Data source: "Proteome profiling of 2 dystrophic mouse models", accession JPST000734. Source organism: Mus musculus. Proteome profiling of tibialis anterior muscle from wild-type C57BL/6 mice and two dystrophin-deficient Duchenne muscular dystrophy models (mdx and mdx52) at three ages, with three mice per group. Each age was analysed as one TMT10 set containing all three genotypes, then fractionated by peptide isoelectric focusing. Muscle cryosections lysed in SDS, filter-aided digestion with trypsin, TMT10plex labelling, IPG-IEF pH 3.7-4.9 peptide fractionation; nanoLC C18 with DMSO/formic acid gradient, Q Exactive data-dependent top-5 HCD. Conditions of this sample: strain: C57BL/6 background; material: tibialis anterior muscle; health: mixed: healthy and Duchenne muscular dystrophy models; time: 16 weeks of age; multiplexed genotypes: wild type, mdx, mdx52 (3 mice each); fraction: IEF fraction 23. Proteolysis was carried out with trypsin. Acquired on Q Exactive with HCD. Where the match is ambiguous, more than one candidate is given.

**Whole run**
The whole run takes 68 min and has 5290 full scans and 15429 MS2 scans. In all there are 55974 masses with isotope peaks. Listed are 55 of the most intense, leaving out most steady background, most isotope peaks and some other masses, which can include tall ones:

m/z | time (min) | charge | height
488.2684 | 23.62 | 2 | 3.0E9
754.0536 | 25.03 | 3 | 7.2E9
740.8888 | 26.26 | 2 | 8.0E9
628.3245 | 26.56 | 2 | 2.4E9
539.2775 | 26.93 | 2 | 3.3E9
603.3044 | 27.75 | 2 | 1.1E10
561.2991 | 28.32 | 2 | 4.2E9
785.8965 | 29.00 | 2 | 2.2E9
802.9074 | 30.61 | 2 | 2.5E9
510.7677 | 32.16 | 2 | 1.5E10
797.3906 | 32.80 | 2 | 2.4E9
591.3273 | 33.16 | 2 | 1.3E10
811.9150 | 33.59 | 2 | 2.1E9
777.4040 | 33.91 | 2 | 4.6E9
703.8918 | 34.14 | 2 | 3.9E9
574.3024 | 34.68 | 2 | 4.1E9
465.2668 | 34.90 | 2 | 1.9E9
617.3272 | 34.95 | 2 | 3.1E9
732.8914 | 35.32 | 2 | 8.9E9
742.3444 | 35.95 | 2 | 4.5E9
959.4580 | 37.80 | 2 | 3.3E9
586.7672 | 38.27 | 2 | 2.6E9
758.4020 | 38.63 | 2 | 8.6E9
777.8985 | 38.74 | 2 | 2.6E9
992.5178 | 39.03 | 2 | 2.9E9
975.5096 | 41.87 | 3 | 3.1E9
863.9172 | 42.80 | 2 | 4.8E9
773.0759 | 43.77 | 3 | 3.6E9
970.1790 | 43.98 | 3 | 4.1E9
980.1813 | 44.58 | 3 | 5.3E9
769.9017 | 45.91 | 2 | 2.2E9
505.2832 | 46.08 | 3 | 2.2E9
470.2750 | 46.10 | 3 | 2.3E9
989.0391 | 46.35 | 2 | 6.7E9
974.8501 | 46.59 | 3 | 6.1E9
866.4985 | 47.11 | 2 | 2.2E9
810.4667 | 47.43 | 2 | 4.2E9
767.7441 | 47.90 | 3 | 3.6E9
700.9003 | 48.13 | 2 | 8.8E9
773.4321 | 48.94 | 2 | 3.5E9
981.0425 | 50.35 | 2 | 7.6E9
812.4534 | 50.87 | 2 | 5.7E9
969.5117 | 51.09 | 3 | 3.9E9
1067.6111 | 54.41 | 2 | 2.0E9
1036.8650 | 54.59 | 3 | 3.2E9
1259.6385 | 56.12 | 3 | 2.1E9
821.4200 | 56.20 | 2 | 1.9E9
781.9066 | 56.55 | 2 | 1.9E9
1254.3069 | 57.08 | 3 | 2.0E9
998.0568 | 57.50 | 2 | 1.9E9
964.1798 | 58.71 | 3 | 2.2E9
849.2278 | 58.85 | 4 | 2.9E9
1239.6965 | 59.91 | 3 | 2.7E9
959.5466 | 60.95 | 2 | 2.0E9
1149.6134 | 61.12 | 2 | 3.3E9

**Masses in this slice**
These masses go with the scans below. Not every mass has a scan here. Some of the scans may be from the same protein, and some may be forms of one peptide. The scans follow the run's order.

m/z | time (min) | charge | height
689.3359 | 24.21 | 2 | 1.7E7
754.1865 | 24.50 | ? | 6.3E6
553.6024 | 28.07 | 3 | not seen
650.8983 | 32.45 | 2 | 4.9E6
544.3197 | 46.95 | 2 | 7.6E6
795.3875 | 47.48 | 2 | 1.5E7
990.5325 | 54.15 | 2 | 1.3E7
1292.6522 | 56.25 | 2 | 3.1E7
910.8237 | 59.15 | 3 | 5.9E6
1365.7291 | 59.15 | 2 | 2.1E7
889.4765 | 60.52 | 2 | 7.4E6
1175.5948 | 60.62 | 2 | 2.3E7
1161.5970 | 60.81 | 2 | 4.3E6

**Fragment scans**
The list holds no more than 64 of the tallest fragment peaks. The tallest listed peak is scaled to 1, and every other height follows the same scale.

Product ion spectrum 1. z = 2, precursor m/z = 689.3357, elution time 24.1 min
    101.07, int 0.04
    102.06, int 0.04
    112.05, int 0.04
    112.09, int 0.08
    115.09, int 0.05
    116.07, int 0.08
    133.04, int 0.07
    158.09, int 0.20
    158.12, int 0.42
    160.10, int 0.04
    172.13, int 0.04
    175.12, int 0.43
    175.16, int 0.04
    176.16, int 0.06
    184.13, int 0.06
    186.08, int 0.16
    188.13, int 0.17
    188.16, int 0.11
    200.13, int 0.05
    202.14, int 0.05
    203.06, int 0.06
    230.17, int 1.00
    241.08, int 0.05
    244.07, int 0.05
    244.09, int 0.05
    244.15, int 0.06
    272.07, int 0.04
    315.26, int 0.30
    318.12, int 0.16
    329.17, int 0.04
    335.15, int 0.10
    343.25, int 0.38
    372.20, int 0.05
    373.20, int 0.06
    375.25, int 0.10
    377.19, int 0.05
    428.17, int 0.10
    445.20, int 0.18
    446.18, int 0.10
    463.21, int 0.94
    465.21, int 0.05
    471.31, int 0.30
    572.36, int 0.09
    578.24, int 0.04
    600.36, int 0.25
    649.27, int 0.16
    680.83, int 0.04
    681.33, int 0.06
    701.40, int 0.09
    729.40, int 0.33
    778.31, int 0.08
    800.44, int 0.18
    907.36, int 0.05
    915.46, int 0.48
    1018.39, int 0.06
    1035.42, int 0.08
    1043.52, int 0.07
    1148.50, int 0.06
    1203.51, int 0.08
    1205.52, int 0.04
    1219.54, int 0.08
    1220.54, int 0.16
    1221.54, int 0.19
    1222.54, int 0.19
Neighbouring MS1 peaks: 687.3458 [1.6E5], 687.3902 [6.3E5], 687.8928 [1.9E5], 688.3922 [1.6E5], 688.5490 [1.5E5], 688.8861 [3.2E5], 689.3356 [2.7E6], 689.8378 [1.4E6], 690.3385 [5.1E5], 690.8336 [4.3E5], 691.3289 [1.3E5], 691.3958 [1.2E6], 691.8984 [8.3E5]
Suggested sequence: [TMT6plex]-LQEEADQC[Carbamidomethyl]R
Match confidence: 99%
Not ruled out: none in contention
Assignments: {"101.07": "imm Q", "102.06": "imm E", "112.09": "imm R-NH3", "133.04": "imm C(cam)", "158.09": "y1-NH3", "175.12": "y1", "230.17": "intact tag", "244.09": "internal-DQ", "315.26": "a1", "318.12": "y2-NH3", "335.15": "y2", "343.25": "b1", "445.20": "y3-H2O", "446.18": "y3-NH3", "463.21": "y3", "471.31": "b2", "572.36": "a3", "578.24": "y4", "600.36": "b3", "649.27": "y5", "680.83": "precursor-NH3++", "681.33": "precursor-NH3++ M+1", "701.40": "a4", "729.40": "b4", "778.31": "y6", "800.44": "b5", "907.36": "y7", "915.46": "b6", "1018.39": "y8-NH3", "1035.42": "y8", "1043.52": "b7"}

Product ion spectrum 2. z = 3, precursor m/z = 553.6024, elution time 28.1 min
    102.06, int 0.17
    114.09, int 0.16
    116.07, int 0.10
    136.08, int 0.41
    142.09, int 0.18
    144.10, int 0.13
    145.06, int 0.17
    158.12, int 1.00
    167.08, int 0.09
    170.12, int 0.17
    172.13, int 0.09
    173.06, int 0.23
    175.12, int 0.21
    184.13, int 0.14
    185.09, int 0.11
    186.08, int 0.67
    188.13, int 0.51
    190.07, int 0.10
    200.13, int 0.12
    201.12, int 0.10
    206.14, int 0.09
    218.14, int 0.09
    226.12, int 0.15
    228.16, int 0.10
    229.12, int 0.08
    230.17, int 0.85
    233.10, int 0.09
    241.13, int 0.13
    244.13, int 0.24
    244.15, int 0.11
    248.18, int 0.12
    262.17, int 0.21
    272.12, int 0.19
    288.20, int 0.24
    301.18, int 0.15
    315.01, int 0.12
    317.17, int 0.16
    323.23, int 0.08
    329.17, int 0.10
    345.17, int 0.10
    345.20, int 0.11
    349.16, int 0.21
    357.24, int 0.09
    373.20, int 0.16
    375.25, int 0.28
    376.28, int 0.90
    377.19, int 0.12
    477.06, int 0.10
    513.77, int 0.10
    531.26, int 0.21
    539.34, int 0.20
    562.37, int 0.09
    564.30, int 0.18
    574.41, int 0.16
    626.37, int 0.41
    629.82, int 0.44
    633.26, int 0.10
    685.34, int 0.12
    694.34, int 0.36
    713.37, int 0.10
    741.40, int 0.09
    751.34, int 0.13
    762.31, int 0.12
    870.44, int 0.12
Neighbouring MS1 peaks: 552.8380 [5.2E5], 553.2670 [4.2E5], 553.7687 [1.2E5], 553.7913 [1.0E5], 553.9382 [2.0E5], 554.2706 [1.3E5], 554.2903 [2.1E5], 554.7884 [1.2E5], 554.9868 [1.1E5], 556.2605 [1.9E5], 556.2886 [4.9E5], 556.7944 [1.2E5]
Suggested sequence: DGVEMTREDSYK[TMT6plex]
Match confidence: 99%
Not ruled out: none in contention
Assignments: {"102.06": "imm E", "136.08": "imm Y", "145.06": "a2", "173.06": "b2", "230.17": "intact tag", "244.13": "a3", "272.12": "b3", "376.28": "y1", "513.77": "y6++", "539.34": "y2", "564.30": "y7++", "626.37": "y3", "629.82": "y8++", "685.34": "y9-H2O++", "694.34": "y9++", "741.40": "y4", "870.44": "y5"}

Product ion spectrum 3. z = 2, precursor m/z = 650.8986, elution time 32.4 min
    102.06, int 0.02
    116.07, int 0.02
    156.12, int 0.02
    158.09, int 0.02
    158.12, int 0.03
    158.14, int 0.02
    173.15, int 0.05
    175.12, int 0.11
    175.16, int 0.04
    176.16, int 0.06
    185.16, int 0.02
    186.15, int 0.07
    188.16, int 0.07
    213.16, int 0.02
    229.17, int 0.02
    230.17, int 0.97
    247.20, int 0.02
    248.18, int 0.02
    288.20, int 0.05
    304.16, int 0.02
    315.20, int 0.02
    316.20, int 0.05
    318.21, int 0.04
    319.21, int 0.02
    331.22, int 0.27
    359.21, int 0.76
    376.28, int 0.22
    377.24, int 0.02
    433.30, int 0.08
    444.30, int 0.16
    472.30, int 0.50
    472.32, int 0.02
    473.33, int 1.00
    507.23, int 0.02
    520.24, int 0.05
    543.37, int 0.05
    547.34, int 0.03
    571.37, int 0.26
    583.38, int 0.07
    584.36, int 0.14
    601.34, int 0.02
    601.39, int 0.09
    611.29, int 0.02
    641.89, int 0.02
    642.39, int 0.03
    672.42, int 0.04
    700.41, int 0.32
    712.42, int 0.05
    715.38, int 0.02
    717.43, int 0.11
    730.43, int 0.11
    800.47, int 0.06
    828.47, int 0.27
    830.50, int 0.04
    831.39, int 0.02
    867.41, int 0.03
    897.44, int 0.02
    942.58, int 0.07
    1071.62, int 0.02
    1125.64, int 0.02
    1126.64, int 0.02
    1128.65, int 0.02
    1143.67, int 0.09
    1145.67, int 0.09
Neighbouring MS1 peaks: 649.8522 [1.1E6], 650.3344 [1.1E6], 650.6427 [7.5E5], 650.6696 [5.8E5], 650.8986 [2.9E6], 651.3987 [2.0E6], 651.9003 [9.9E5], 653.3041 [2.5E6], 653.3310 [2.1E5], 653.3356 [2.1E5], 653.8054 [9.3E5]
Suggested sequence: [TMT6plex]-EIVEQPK[TMT6plex]
Match confidence: 99%
Not ruled out: none in contention
Assignments: {"102.06": "imm E", "185.16": "internal-IV-CO", "213.16": "internal-IV", "230.17": "intact tag", "331.22": "a1", "359.21": "b1", "376.28": "y1", "444.30": "a2", "472.30": "b2", "473.33": "y2", "543.37": "a3", "571.37": "b3", "583.38": "y3-H2O", "584.36": "y3-NH3", "601.39": "y3", "641.89": "precursor-H2O++", "642.39": "precursor-NH3++", "672.42": "a4", "700.41": "b4", "712.42": "y4-H2O", "730.43": "y4", "800.47": "a5", "828.47": "b5", "942.58": "y6"}

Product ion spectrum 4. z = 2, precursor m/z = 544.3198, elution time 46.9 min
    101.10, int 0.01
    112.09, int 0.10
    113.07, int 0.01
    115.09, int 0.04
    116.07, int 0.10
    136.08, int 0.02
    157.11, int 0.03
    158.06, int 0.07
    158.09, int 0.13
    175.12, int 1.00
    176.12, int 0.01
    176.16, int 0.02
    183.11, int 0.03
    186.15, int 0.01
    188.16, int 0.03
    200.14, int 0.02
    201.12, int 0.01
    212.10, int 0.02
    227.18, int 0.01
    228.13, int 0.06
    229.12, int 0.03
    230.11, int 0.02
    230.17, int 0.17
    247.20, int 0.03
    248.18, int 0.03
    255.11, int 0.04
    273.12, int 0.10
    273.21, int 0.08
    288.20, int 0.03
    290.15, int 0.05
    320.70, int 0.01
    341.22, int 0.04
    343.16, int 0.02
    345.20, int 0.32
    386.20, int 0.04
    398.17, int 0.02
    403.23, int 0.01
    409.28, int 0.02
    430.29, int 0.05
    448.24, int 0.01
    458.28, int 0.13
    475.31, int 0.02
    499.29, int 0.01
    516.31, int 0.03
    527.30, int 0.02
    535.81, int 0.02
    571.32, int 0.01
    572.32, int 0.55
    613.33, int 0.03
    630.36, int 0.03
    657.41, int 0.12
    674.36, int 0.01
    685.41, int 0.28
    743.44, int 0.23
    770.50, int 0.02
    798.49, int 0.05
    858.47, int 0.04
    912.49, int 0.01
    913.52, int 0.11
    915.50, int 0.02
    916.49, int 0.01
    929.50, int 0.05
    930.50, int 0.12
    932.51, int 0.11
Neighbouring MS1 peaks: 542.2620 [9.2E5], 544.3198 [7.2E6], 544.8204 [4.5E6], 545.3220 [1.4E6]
Suggested sequence: [TMT6plex]-DLNLLDR
Match confidence: 99%
Not ruled out: none in contention
Assignments: {"112.09": "imm R-NH3", "157.11": "y1-H2O", "158.09": "y1-NH3", "175.12": "y1", "200.14": "internal-LN-CO", "201.12": "internal-LD-CO", "227.18": "internal-LL", "228.13": "internal-LN", "229.12": "internal-LD", "230.17": "intact tag", "273.12": "y2-NH3", "290.15": "y2", "341.22": "internal-LNL", "345.20": "b1", "386.20": "y3-NH3", "403.23": "y3", "430.29": "a2", "458.28": "b2", "499.29": "y4-NH3", "516.31": "y4", "535.81": "precursor-NH3++", "572.32": "b3", "613.33": "y5-NH3", "630.36": "y5", "657.41": "a4", "685.41": "b4", "743.44": "y6", "770.50": "a5", "798.49": "b5", "913.52": "b6"}

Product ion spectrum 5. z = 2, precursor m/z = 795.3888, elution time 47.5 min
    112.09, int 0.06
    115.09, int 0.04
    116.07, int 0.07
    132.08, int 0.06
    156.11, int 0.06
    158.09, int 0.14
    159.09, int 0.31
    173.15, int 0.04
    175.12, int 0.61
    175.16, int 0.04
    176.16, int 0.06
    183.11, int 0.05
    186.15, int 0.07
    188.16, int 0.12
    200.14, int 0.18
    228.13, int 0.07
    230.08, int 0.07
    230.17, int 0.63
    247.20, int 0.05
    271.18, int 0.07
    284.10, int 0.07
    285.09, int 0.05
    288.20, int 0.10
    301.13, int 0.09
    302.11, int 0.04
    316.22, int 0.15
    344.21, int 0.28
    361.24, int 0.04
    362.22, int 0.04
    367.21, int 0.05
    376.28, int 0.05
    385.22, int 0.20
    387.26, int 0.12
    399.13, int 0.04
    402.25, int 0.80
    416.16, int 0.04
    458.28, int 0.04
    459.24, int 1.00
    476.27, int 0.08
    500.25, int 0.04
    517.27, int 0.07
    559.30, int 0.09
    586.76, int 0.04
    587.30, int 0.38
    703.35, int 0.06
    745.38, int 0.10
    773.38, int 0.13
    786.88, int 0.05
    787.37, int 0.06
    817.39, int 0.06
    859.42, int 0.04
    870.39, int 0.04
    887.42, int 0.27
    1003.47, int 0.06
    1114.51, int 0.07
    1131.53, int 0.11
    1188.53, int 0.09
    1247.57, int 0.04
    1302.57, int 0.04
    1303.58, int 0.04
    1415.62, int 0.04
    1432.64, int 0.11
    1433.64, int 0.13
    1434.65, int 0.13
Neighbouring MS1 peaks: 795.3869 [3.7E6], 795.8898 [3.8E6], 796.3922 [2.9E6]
Suggested sequence: [TMT6plex]-NDQWNWDNIR
Match confidence: 99%
Not ruled out: none in contention
Assignments: {"112.09": "imm R-NH3", "158.09": "y1-NH3", "159.09": "imm W", "175.12": "y1", "200.14": "internal-NI-CO", "228.13": "internal-NI", "230.08": "internal-DN", "230.17": "intact tag", "271.18": "y2-NH3", "288.20": "y2", "301.13": "internal-WN", "302.11": "internal-WD", "316.22": "a1", "344.21": "b1", "385.22": "y3-NH3", "402.25": "y3", "416.16": "internal-NWD", "459.24": "b2", "500.25": "y4-NH3", "517.27": "y4", "559.30": "a3", "587.30": "b3", "703.35": "y5", "745.38": "a4", "773.38": "b4", "786.88": "precursor-NH3++", "787.37": "precursor-NH3++ M+1", "817.39": "y6", "859.42": "a5", "870.39": "b5-NH3", "887.42": "b5", "1003.47": "y7", "1114.51": "y8-NH3", "1131.53": "y8", "1188.53": "b7", "1302.57": "b8", "1303.58": "b8 M+1"}

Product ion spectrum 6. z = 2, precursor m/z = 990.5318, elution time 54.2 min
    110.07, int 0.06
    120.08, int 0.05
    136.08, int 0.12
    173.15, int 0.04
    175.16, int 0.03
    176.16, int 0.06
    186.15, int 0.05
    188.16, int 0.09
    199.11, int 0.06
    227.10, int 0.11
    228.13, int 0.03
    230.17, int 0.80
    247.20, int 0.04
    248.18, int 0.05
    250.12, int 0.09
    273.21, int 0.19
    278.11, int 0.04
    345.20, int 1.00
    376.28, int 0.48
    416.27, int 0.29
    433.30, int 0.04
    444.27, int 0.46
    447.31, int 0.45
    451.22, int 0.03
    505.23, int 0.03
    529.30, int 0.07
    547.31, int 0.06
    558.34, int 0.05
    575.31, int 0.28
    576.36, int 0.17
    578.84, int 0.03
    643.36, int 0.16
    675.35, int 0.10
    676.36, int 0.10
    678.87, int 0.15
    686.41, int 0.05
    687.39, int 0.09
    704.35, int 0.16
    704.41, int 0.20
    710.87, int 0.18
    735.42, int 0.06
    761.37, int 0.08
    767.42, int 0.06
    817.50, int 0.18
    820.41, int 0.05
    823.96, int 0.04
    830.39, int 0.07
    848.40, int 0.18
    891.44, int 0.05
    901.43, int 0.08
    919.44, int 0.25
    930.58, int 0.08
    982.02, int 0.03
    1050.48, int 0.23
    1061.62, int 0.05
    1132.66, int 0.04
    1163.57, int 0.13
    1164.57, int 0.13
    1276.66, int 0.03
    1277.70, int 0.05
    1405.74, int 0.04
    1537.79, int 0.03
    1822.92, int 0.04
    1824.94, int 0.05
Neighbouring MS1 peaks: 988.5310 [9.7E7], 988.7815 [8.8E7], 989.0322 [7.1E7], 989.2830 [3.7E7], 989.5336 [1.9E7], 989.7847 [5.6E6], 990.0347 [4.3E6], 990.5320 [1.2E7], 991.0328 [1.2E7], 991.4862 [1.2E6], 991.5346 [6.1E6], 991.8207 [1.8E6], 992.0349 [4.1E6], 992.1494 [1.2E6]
Suggested sequence: [TMT6plex]-DVMEGSAMLIQEAK[TMT6plex]
Match confidence: 99%
Not ruled out: none in contention
Assignments: {"230.17": "intact tag", "345.20": "b1", "376.28": "y1", "416.27": "a2", "444.27": "b2", "447.31": "y2", "547.31": "a3", "558.34": "y3-H2O", "575.31": "b3", "576.36": "y3", "676.36": "a4", "686.41": "y4-H2O", "687.39": "y4-NH3", "704.35": "b4", "704.41": "y4", "761.37": "b5", "817.50": "y5", "820.41": "a6", "830.39": "b6-H2O", "848.40": "b6", "891.44": "a7", "901.43": "b7-H2O", "919.44": "b7", "930.58": "y6", "982.02": "precursor-NH3++", "1050.48": "b8", "1061.62": "y7", "1132.66": "y8", "1163.57": "b9", "1164.57": "b9 M+1", "1276.66": "b10"}

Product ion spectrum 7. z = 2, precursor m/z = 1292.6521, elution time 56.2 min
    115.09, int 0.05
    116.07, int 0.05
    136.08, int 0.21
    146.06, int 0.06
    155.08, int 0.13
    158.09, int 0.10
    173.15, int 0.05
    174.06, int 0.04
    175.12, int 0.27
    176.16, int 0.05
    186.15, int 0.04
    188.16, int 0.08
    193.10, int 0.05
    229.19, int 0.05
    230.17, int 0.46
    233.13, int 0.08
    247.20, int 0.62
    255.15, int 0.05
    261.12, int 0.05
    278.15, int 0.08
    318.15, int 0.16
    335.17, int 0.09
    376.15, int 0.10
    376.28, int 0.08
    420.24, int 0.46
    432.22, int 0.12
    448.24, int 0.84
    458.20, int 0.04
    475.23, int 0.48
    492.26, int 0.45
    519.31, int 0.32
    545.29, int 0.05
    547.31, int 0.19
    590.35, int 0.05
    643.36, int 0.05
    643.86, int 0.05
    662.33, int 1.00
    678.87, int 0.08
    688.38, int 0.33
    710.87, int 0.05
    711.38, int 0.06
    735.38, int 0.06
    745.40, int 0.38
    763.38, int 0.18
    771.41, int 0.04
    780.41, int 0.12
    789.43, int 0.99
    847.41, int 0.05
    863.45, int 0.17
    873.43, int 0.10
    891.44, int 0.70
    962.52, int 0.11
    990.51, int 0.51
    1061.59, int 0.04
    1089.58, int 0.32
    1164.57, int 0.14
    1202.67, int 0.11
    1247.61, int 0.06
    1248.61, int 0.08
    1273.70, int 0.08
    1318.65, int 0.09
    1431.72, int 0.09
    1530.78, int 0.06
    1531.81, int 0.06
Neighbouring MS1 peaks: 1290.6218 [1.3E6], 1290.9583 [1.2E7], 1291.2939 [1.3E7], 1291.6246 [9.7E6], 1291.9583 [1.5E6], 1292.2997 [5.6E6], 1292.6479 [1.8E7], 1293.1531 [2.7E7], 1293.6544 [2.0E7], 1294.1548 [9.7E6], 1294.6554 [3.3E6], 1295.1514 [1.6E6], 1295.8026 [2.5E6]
Suggested sequence: [TMT6plex]-W[Dioxidation]VDTQVVLAM[Oxidation]PYDTPVPGYR
Match confidence: 90%
Not ruled out: none in contention
Assignments: {"136.08": "imm Y", "155.08": "internal-PG", "158.09": "y1-NH3", "175.12": "y1", "230.17": "intact tag", "233.13": "internal-PY-CO", "261.12": "internal-PY", "318.15": "internal-PGY", "376.15": "internal-PYD", "420.24": "a1", "448.24": "b1", "475.23": "y4-NH3", "492.26": "y4", "519.31": "a2", "547.31": "b2", "662.33": "b3", "688.38": "y6", "735.38": "a4", "763.38": "b4", "771.41": "y7-H2O", "789.43": "y7", "863.45": "a5", "873.43": "b5-H2O", "891.44": "b5", "962.52": "a6", "990.51": "b6", "1061.59": "a7", "1089.58": "b7", "1164.57": "y10", "1202.67": "b8", "1247.61": "y11-CH4SO", "1248.61": "y11-CH4SO M+1", "1273.70": "b9", "1318.65": "y12-CH4SO", "1431.72": "y13-CH4SO"}

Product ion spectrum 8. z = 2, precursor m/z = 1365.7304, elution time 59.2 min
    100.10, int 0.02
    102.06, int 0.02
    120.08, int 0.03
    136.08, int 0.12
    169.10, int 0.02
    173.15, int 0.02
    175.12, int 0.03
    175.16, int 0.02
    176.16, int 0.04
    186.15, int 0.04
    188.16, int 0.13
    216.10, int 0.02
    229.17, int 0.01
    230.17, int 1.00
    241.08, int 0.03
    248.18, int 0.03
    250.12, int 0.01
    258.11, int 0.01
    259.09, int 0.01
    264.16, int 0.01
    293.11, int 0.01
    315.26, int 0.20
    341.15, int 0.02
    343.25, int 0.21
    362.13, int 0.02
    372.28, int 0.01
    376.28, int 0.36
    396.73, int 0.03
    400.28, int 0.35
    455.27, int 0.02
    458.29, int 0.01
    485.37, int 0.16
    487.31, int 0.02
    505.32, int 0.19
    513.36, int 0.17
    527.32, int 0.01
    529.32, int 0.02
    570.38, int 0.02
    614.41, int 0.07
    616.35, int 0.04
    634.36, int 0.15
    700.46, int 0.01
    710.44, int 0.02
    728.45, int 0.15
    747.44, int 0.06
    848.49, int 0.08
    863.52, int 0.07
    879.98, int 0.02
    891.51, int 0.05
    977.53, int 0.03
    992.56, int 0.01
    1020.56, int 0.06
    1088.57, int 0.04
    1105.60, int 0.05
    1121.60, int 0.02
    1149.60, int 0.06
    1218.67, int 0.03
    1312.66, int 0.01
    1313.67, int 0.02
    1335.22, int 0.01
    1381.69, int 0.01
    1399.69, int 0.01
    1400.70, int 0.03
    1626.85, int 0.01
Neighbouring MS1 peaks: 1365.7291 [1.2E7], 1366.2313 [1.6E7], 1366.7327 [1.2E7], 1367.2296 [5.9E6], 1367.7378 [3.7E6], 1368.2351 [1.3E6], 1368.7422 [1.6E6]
Suggested sequence: [TMT6plex]-IGITNYEEYSLIQETIEEK[TMT6plex]
Match confidence: 99%
Not ruled out: none in contention
Assignments: {"102.06": "imm E", "136.08": "imm Y", "216.10": "internal-TN", "230.17": "intact tag", "241.08": "internal-EE-H2O", "258.11": "internal-QE", "259.09": "internal-EE", "293.11": "internal-YE", "315.26": "a1", "343.25": "b1", "372.28": "a2", "376.28": "y1", "400.28": "b2", "485.37": "a3", "487.31": "y2-H2O", "505.32": "y2", "513.36": "b3", "614.41": "b4", "616.35": "y3-H2O", "634.36": "y3", "700.46": "a5", "710.44": "b5-H2O", "728.45": "b5", "747.44": "y4", "848.49": "y5", "863.52": "a6", "891.51": "b6", "977.53": "y6", "992.56": "a7", "1020.56": "b7", "1088.57": "y7-NH3", "1105.60": "y7", "1121.60": "a8", "1149.60": "b8", "1218.67": "y8", "1312.66": "b9", "1313.67": "b9 M+1", "1381.69": "b10-H2O", "1399.69": "b10"}

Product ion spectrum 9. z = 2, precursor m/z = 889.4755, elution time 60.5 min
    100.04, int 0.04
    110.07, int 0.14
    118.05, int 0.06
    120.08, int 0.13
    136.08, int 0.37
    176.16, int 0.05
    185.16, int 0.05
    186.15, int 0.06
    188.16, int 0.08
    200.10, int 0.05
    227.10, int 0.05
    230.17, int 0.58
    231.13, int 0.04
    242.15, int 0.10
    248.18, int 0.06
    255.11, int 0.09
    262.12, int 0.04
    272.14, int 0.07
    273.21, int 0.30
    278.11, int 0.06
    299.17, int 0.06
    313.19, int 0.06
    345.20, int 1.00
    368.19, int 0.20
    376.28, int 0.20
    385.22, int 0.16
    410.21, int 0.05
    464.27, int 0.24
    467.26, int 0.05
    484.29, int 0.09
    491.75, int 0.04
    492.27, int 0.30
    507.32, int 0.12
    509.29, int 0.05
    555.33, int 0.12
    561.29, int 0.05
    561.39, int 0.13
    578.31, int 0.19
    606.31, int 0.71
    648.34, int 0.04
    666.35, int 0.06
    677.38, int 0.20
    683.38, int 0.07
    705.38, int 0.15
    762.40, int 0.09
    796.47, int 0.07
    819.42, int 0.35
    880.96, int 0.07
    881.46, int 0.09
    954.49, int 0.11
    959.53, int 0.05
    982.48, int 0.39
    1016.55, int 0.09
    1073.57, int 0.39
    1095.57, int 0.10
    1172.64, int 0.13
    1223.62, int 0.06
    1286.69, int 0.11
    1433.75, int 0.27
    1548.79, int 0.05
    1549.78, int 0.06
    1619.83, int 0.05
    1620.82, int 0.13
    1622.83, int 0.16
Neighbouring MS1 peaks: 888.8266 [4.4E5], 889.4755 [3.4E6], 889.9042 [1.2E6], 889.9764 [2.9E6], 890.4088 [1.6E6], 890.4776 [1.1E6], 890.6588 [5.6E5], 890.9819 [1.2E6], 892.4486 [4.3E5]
Suggested sequence: [TMT6plex]-DFNVGGYIQAVLD[Dehydrated]R
Match confidence: 85%
Not ruled out: none in contention
Assignments: {"120.08": "imm F", "136.08": "imm Y", "200.10": "internal-QA", "230.17": "intact tag", "242.15": "internal-IQ", "255.11": "y2-NH3", "262.12": "internal-FN", "272.14": "y2", "278.11": "internal-GGY", "299.17": "internal-QAV", "313.19": "internal-IQA", "345.20": "b1", "368.19": "y3-NH3", "385.22": "y3", "464.27": "a2", "467.26": "y4-NH3", "484.29": "y4", "492.27": "b2", "555.33": "y5", "578.31": "a3", "606.31": "b3", "666.35": "y6-NH3", "677.38": "a4", "683.38": "y6", "705.38": "b4", "762.40": "b5", "796.47": "y7", "819.42": "b6", "880.96": "precursor-NH3++", "881.46": "precursor-NH3++ M+1", "954.49": "a7", "959.53": "y8", "982.48": "b7", "1016.55": "y9", "1073.57": "y10", "1095.57": "b8", "1172.64": "y11", "1223.62": "b9", "1286.69": "y12", "1433.75": "y13"}

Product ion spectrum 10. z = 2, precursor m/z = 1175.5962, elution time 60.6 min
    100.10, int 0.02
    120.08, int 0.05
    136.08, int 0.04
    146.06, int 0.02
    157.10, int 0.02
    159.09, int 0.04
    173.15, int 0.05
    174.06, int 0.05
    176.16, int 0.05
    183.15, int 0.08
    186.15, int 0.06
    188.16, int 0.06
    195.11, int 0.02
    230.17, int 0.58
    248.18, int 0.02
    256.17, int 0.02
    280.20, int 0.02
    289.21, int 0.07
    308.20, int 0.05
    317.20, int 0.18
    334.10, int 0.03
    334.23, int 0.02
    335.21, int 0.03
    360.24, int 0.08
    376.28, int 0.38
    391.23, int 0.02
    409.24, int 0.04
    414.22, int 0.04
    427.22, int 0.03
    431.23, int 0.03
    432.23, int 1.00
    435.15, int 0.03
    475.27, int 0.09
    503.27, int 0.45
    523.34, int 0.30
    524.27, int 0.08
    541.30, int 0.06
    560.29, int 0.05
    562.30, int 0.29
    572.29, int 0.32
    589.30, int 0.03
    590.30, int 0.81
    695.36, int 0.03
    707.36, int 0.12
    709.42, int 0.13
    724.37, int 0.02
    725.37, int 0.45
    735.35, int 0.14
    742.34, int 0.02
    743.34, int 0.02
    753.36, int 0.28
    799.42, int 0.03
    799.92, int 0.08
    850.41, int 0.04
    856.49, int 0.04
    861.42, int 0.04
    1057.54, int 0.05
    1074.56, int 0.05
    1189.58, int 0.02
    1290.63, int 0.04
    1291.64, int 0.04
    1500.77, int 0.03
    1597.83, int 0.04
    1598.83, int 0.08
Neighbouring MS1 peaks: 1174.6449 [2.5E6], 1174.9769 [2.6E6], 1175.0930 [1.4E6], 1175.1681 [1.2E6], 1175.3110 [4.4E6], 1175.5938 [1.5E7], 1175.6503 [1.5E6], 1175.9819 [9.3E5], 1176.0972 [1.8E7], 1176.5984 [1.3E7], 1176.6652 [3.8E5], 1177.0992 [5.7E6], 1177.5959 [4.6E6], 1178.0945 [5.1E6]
Suggested sequence: [TMT6plex]-SDASYPPITDW[Dioxidation]FWFK[TMT6plex]
Match confidence: 90%
Not ruled out: none in contention
Assignments: {"120.08": "imm F", "136.08": "imm Y", "159.09": "imm W", "195.11": "internal-PP", "230.17": "intact tag", "289.21": "a1", "308.20": "internal-PPI", "317.20": "b1", "334.10": "internal-DW[Dioxidation]", "376.28": "y1", "409.24": "internal-PPIT", "414.22": "b2-H2O", "427.22": "internal-PITD", "432.23": "b2", "435.15": "internal-TDW[Dioxidation]", "475.27": "a3", "503.27": "b3", "523.34": "y2", "524.27": "internal-PPITD", "562.30": "a4", "572.29": "b4-H2O", "590.30": "b4", "709.42": "y3", "725.37": "a5", "735.35": "b5-H2O", "742.34": "internal-PPITDW[Dioxidation]", "753.36": "b5", "799.42": "y10++", "850.41": "b6", "856.49": "y4", "1057.54": "y5-NH3", "1074.56": "y5", "1189.58": "y6", "1290.63": "y7", "1291.64": "y7 M+1", "1500.77": "y9", "1597.83": "y10", "1598.83": "y10 M+1"}

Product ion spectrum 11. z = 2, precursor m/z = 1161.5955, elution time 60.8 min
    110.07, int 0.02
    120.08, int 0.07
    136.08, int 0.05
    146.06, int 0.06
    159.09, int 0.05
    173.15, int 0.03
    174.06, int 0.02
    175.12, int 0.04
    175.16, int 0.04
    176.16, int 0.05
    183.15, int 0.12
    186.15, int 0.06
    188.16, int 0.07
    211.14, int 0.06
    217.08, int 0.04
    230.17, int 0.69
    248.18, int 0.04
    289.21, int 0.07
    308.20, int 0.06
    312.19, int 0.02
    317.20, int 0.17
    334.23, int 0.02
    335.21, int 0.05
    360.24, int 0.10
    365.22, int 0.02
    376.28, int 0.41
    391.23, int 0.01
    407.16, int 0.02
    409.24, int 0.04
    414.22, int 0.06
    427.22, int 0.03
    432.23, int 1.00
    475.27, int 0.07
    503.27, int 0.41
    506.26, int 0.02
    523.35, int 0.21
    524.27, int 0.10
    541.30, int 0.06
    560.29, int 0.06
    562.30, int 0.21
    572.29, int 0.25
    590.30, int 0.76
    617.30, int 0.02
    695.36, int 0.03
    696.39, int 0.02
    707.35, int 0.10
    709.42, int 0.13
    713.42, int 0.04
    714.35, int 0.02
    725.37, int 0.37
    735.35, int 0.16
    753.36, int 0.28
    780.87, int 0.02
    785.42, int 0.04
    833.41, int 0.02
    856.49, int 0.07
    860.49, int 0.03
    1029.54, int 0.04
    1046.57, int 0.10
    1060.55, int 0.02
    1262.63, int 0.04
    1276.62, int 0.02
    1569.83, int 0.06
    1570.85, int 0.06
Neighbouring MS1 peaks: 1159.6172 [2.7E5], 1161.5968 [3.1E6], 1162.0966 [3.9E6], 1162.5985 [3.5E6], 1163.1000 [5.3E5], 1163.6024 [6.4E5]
Compared with scan 10, the neutral mass is about 28.00 Da lighter. Recurring here: scan 10's b2, b3, b4, b5, y1, y2, y3 and y4. Moved by the same mass, divided by the ion's charge: scan 10's y5 to 1046.57, y7 to 1262.63, y10 to 1569.83, y10++ to 785.42.
Suggested sequence: [TMT6plex]-SDASYPPITDW[Trp->Kynurenin]FWFK[TMT6plex]
Match confidence: 55%
Not ruled out: [TMT6plex]-SDASYPPITDWFW[Trp->Kynurenin]FK[TMT6plex], probability 30%
The site of the modification is ambiguous.
Assignments under the best match: {"120.08": "imm F", "136.08": "imm Y", "159.09": "imm W", "183.15": "internal-PI-CO", "211.14": "internal-PI", "217.08": "internal-TD", "230.17": "intact tag", "289.21": "a1", "308.20": "internal-PPI", "312.19": "internal-PIT", "317.20": "b1", "376.28": "y1", "407.16": "internal-TDW[Trp->Kynurenin]", "409.24": "internal-PPIT", "414.22": "b2-H2O", "427.22": "internal-PITD", "432.23": "b2", "475.27": "a3", "503.27": "b3", "523.35": "y2", "524.27": "internal-PPITD", "562.30": "a4", "572.29": "b4-H2O", "590.30": "b4", "617.30": "internal-PITDW[Trp->Kynurenin]", "709.42": "y3", "714.35": "internal-PPITDW[Trp->Kynurenin]", "725.37": "a5", "735.35": "b5-H2O", "753.36": "b5", "785.42": "y10++", "856.49": "y4", "1029.54": "y5-NH3", "1046.57": "y5", "1060.55": "b8", "1262.63": "y7", "1276.62": "b10", "1569.83": "y10"}

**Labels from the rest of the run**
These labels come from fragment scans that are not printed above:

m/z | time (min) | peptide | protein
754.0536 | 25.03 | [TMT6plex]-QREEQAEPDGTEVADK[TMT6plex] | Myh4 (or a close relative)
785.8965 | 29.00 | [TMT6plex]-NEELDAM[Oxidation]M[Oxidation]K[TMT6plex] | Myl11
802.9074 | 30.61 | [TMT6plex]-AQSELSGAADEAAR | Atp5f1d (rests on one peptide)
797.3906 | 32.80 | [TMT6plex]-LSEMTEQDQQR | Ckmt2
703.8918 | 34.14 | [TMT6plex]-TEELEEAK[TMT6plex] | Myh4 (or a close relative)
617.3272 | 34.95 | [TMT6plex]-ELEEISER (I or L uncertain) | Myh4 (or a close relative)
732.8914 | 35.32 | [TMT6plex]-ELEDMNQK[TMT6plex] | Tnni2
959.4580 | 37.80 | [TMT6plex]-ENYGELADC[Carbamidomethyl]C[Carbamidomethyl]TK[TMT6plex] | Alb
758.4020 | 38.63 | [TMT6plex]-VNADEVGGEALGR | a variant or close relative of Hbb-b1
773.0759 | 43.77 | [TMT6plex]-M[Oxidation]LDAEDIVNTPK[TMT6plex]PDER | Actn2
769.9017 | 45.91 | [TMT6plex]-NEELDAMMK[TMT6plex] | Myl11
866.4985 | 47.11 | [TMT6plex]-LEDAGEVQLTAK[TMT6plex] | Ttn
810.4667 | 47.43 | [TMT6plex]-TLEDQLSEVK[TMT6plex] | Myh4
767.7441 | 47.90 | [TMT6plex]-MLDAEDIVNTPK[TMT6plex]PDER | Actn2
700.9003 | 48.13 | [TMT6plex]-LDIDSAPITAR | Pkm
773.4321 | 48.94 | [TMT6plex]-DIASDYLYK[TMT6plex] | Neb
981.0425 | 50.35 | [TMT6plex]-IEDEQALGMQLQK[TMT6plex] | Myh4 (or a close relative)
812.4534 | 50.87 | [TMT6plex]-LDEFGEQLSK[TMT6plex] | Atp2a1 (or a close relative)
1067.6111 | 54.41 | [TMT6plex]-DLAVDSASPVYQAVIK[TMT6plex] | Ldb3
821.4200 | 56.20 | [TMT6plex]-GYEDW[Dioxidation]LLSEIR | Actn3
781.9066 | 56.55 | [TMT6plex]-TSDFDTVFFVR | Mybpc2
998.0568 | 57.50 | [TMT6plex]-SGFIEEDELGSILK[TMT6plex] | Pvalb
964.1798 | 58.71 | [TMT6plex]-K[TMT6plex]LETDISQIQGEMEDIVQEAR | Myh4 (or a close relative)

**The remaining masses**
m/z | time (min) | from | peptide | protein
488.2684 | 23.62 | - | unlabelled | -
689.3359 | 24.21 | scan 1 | [TMT6plex]-LQEEADQC[Carbamidomethyl]R | Fyco1
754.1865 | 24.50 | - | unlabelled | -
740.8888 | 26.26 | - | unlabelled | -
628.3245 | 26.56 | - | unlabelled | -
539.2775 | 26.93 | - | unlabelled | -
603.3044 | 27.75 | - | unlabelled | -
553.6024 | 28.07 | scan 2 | DGVEMTREDSYK[TMT6plex] | Mybpc2
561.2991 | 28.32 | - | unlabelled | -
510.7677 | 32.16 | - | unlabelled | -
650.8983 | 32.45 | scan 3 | [TMT6plex]-EIVEQPK[TMT6plex] | Mybpc2
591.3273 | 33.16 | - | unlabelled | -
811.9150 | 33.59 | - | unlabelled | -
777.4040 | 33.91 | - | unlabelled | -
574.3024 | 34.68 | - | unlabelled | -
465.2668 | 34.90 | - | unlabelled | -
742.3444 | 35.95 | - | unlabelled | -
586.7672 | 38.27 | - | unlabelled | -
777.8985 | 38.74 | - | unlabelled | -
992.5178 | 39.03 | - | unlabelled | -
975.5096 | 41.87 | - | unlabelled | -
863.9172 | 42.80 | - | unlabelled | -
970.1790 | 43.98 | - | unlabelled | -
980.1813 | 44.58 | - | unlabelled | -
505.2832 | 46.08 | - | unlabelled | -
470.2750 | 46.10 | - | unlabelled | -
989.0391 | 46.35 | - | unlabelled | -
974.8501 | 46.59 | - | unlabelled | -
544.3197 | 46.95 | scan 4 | [TMT6plex]-DLNLLDR | Cyp51a1
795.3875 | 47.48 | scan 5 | [TMT6plex]-NDQWNWDNIR | Rock2
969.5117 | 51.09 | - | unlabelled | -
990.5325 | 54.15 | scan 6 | [TMT6plex]-DVMEGSAMLIQEAK[TMT6plex] | Tln2
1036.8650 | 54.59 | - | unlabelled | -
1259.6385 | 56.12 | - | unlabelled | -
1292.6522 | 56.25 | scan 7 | [TMT6plex]-W[Dioxidation]VDTQVVLAM[Oxidation]PYDTPVPGYR | Pygm
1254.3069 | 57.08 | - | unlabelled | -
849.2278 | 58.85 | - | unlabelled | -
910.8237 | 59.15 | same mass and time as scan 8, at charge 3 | [TMT6plex]-IGITNYEEYSLIQETIEEK[TMT6plex] | Tln2
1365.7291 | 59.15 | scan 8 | [TMT6plex]-IGITNYEEYSLIQETIEEK[TMT6plex] | Tln2
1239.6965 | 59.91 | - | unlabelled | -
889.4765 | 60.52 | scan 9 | [TMT6plex]-DFNVGGYIQAVLD[Dehydrated]R | Pygm
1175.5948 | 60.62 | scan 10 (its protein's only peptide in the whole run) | [TMT6plex]-SDASYPPITDW[Dioxidation]FWFK[TMT6plex] | Bsg (rests on one peptide)
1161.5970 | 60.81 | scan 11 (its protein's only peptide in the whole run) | [TMT6plex]-SDASYPPITDW[Trp->Kynurenin]FWFK[TMT6plex] (site uncertain) | Bsg (rests on one peptide)
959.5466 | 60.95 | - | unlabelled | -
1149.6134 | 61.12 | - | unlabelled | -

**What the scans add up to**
- Scans 2 and 3: 2 peptides of Myosin-binding protein C, fast-type (Mybpc2, Q5XKE0). These scans cover residues 376-387 and 828-834 of its 1136 residues.
- Scans 6 and 8: 2 peptides of Talin-2 (Tln2, Q71LX4). These scans cover residues 121-139 and 1160-1173 of its 2375 residues.
- Scans 7 and 9: 2 peptides of Glycogen phosphorylase, muscle form (Pygm, Q9WUB3). These scans cover residues 216-235 and 257-270 of its 842 residues.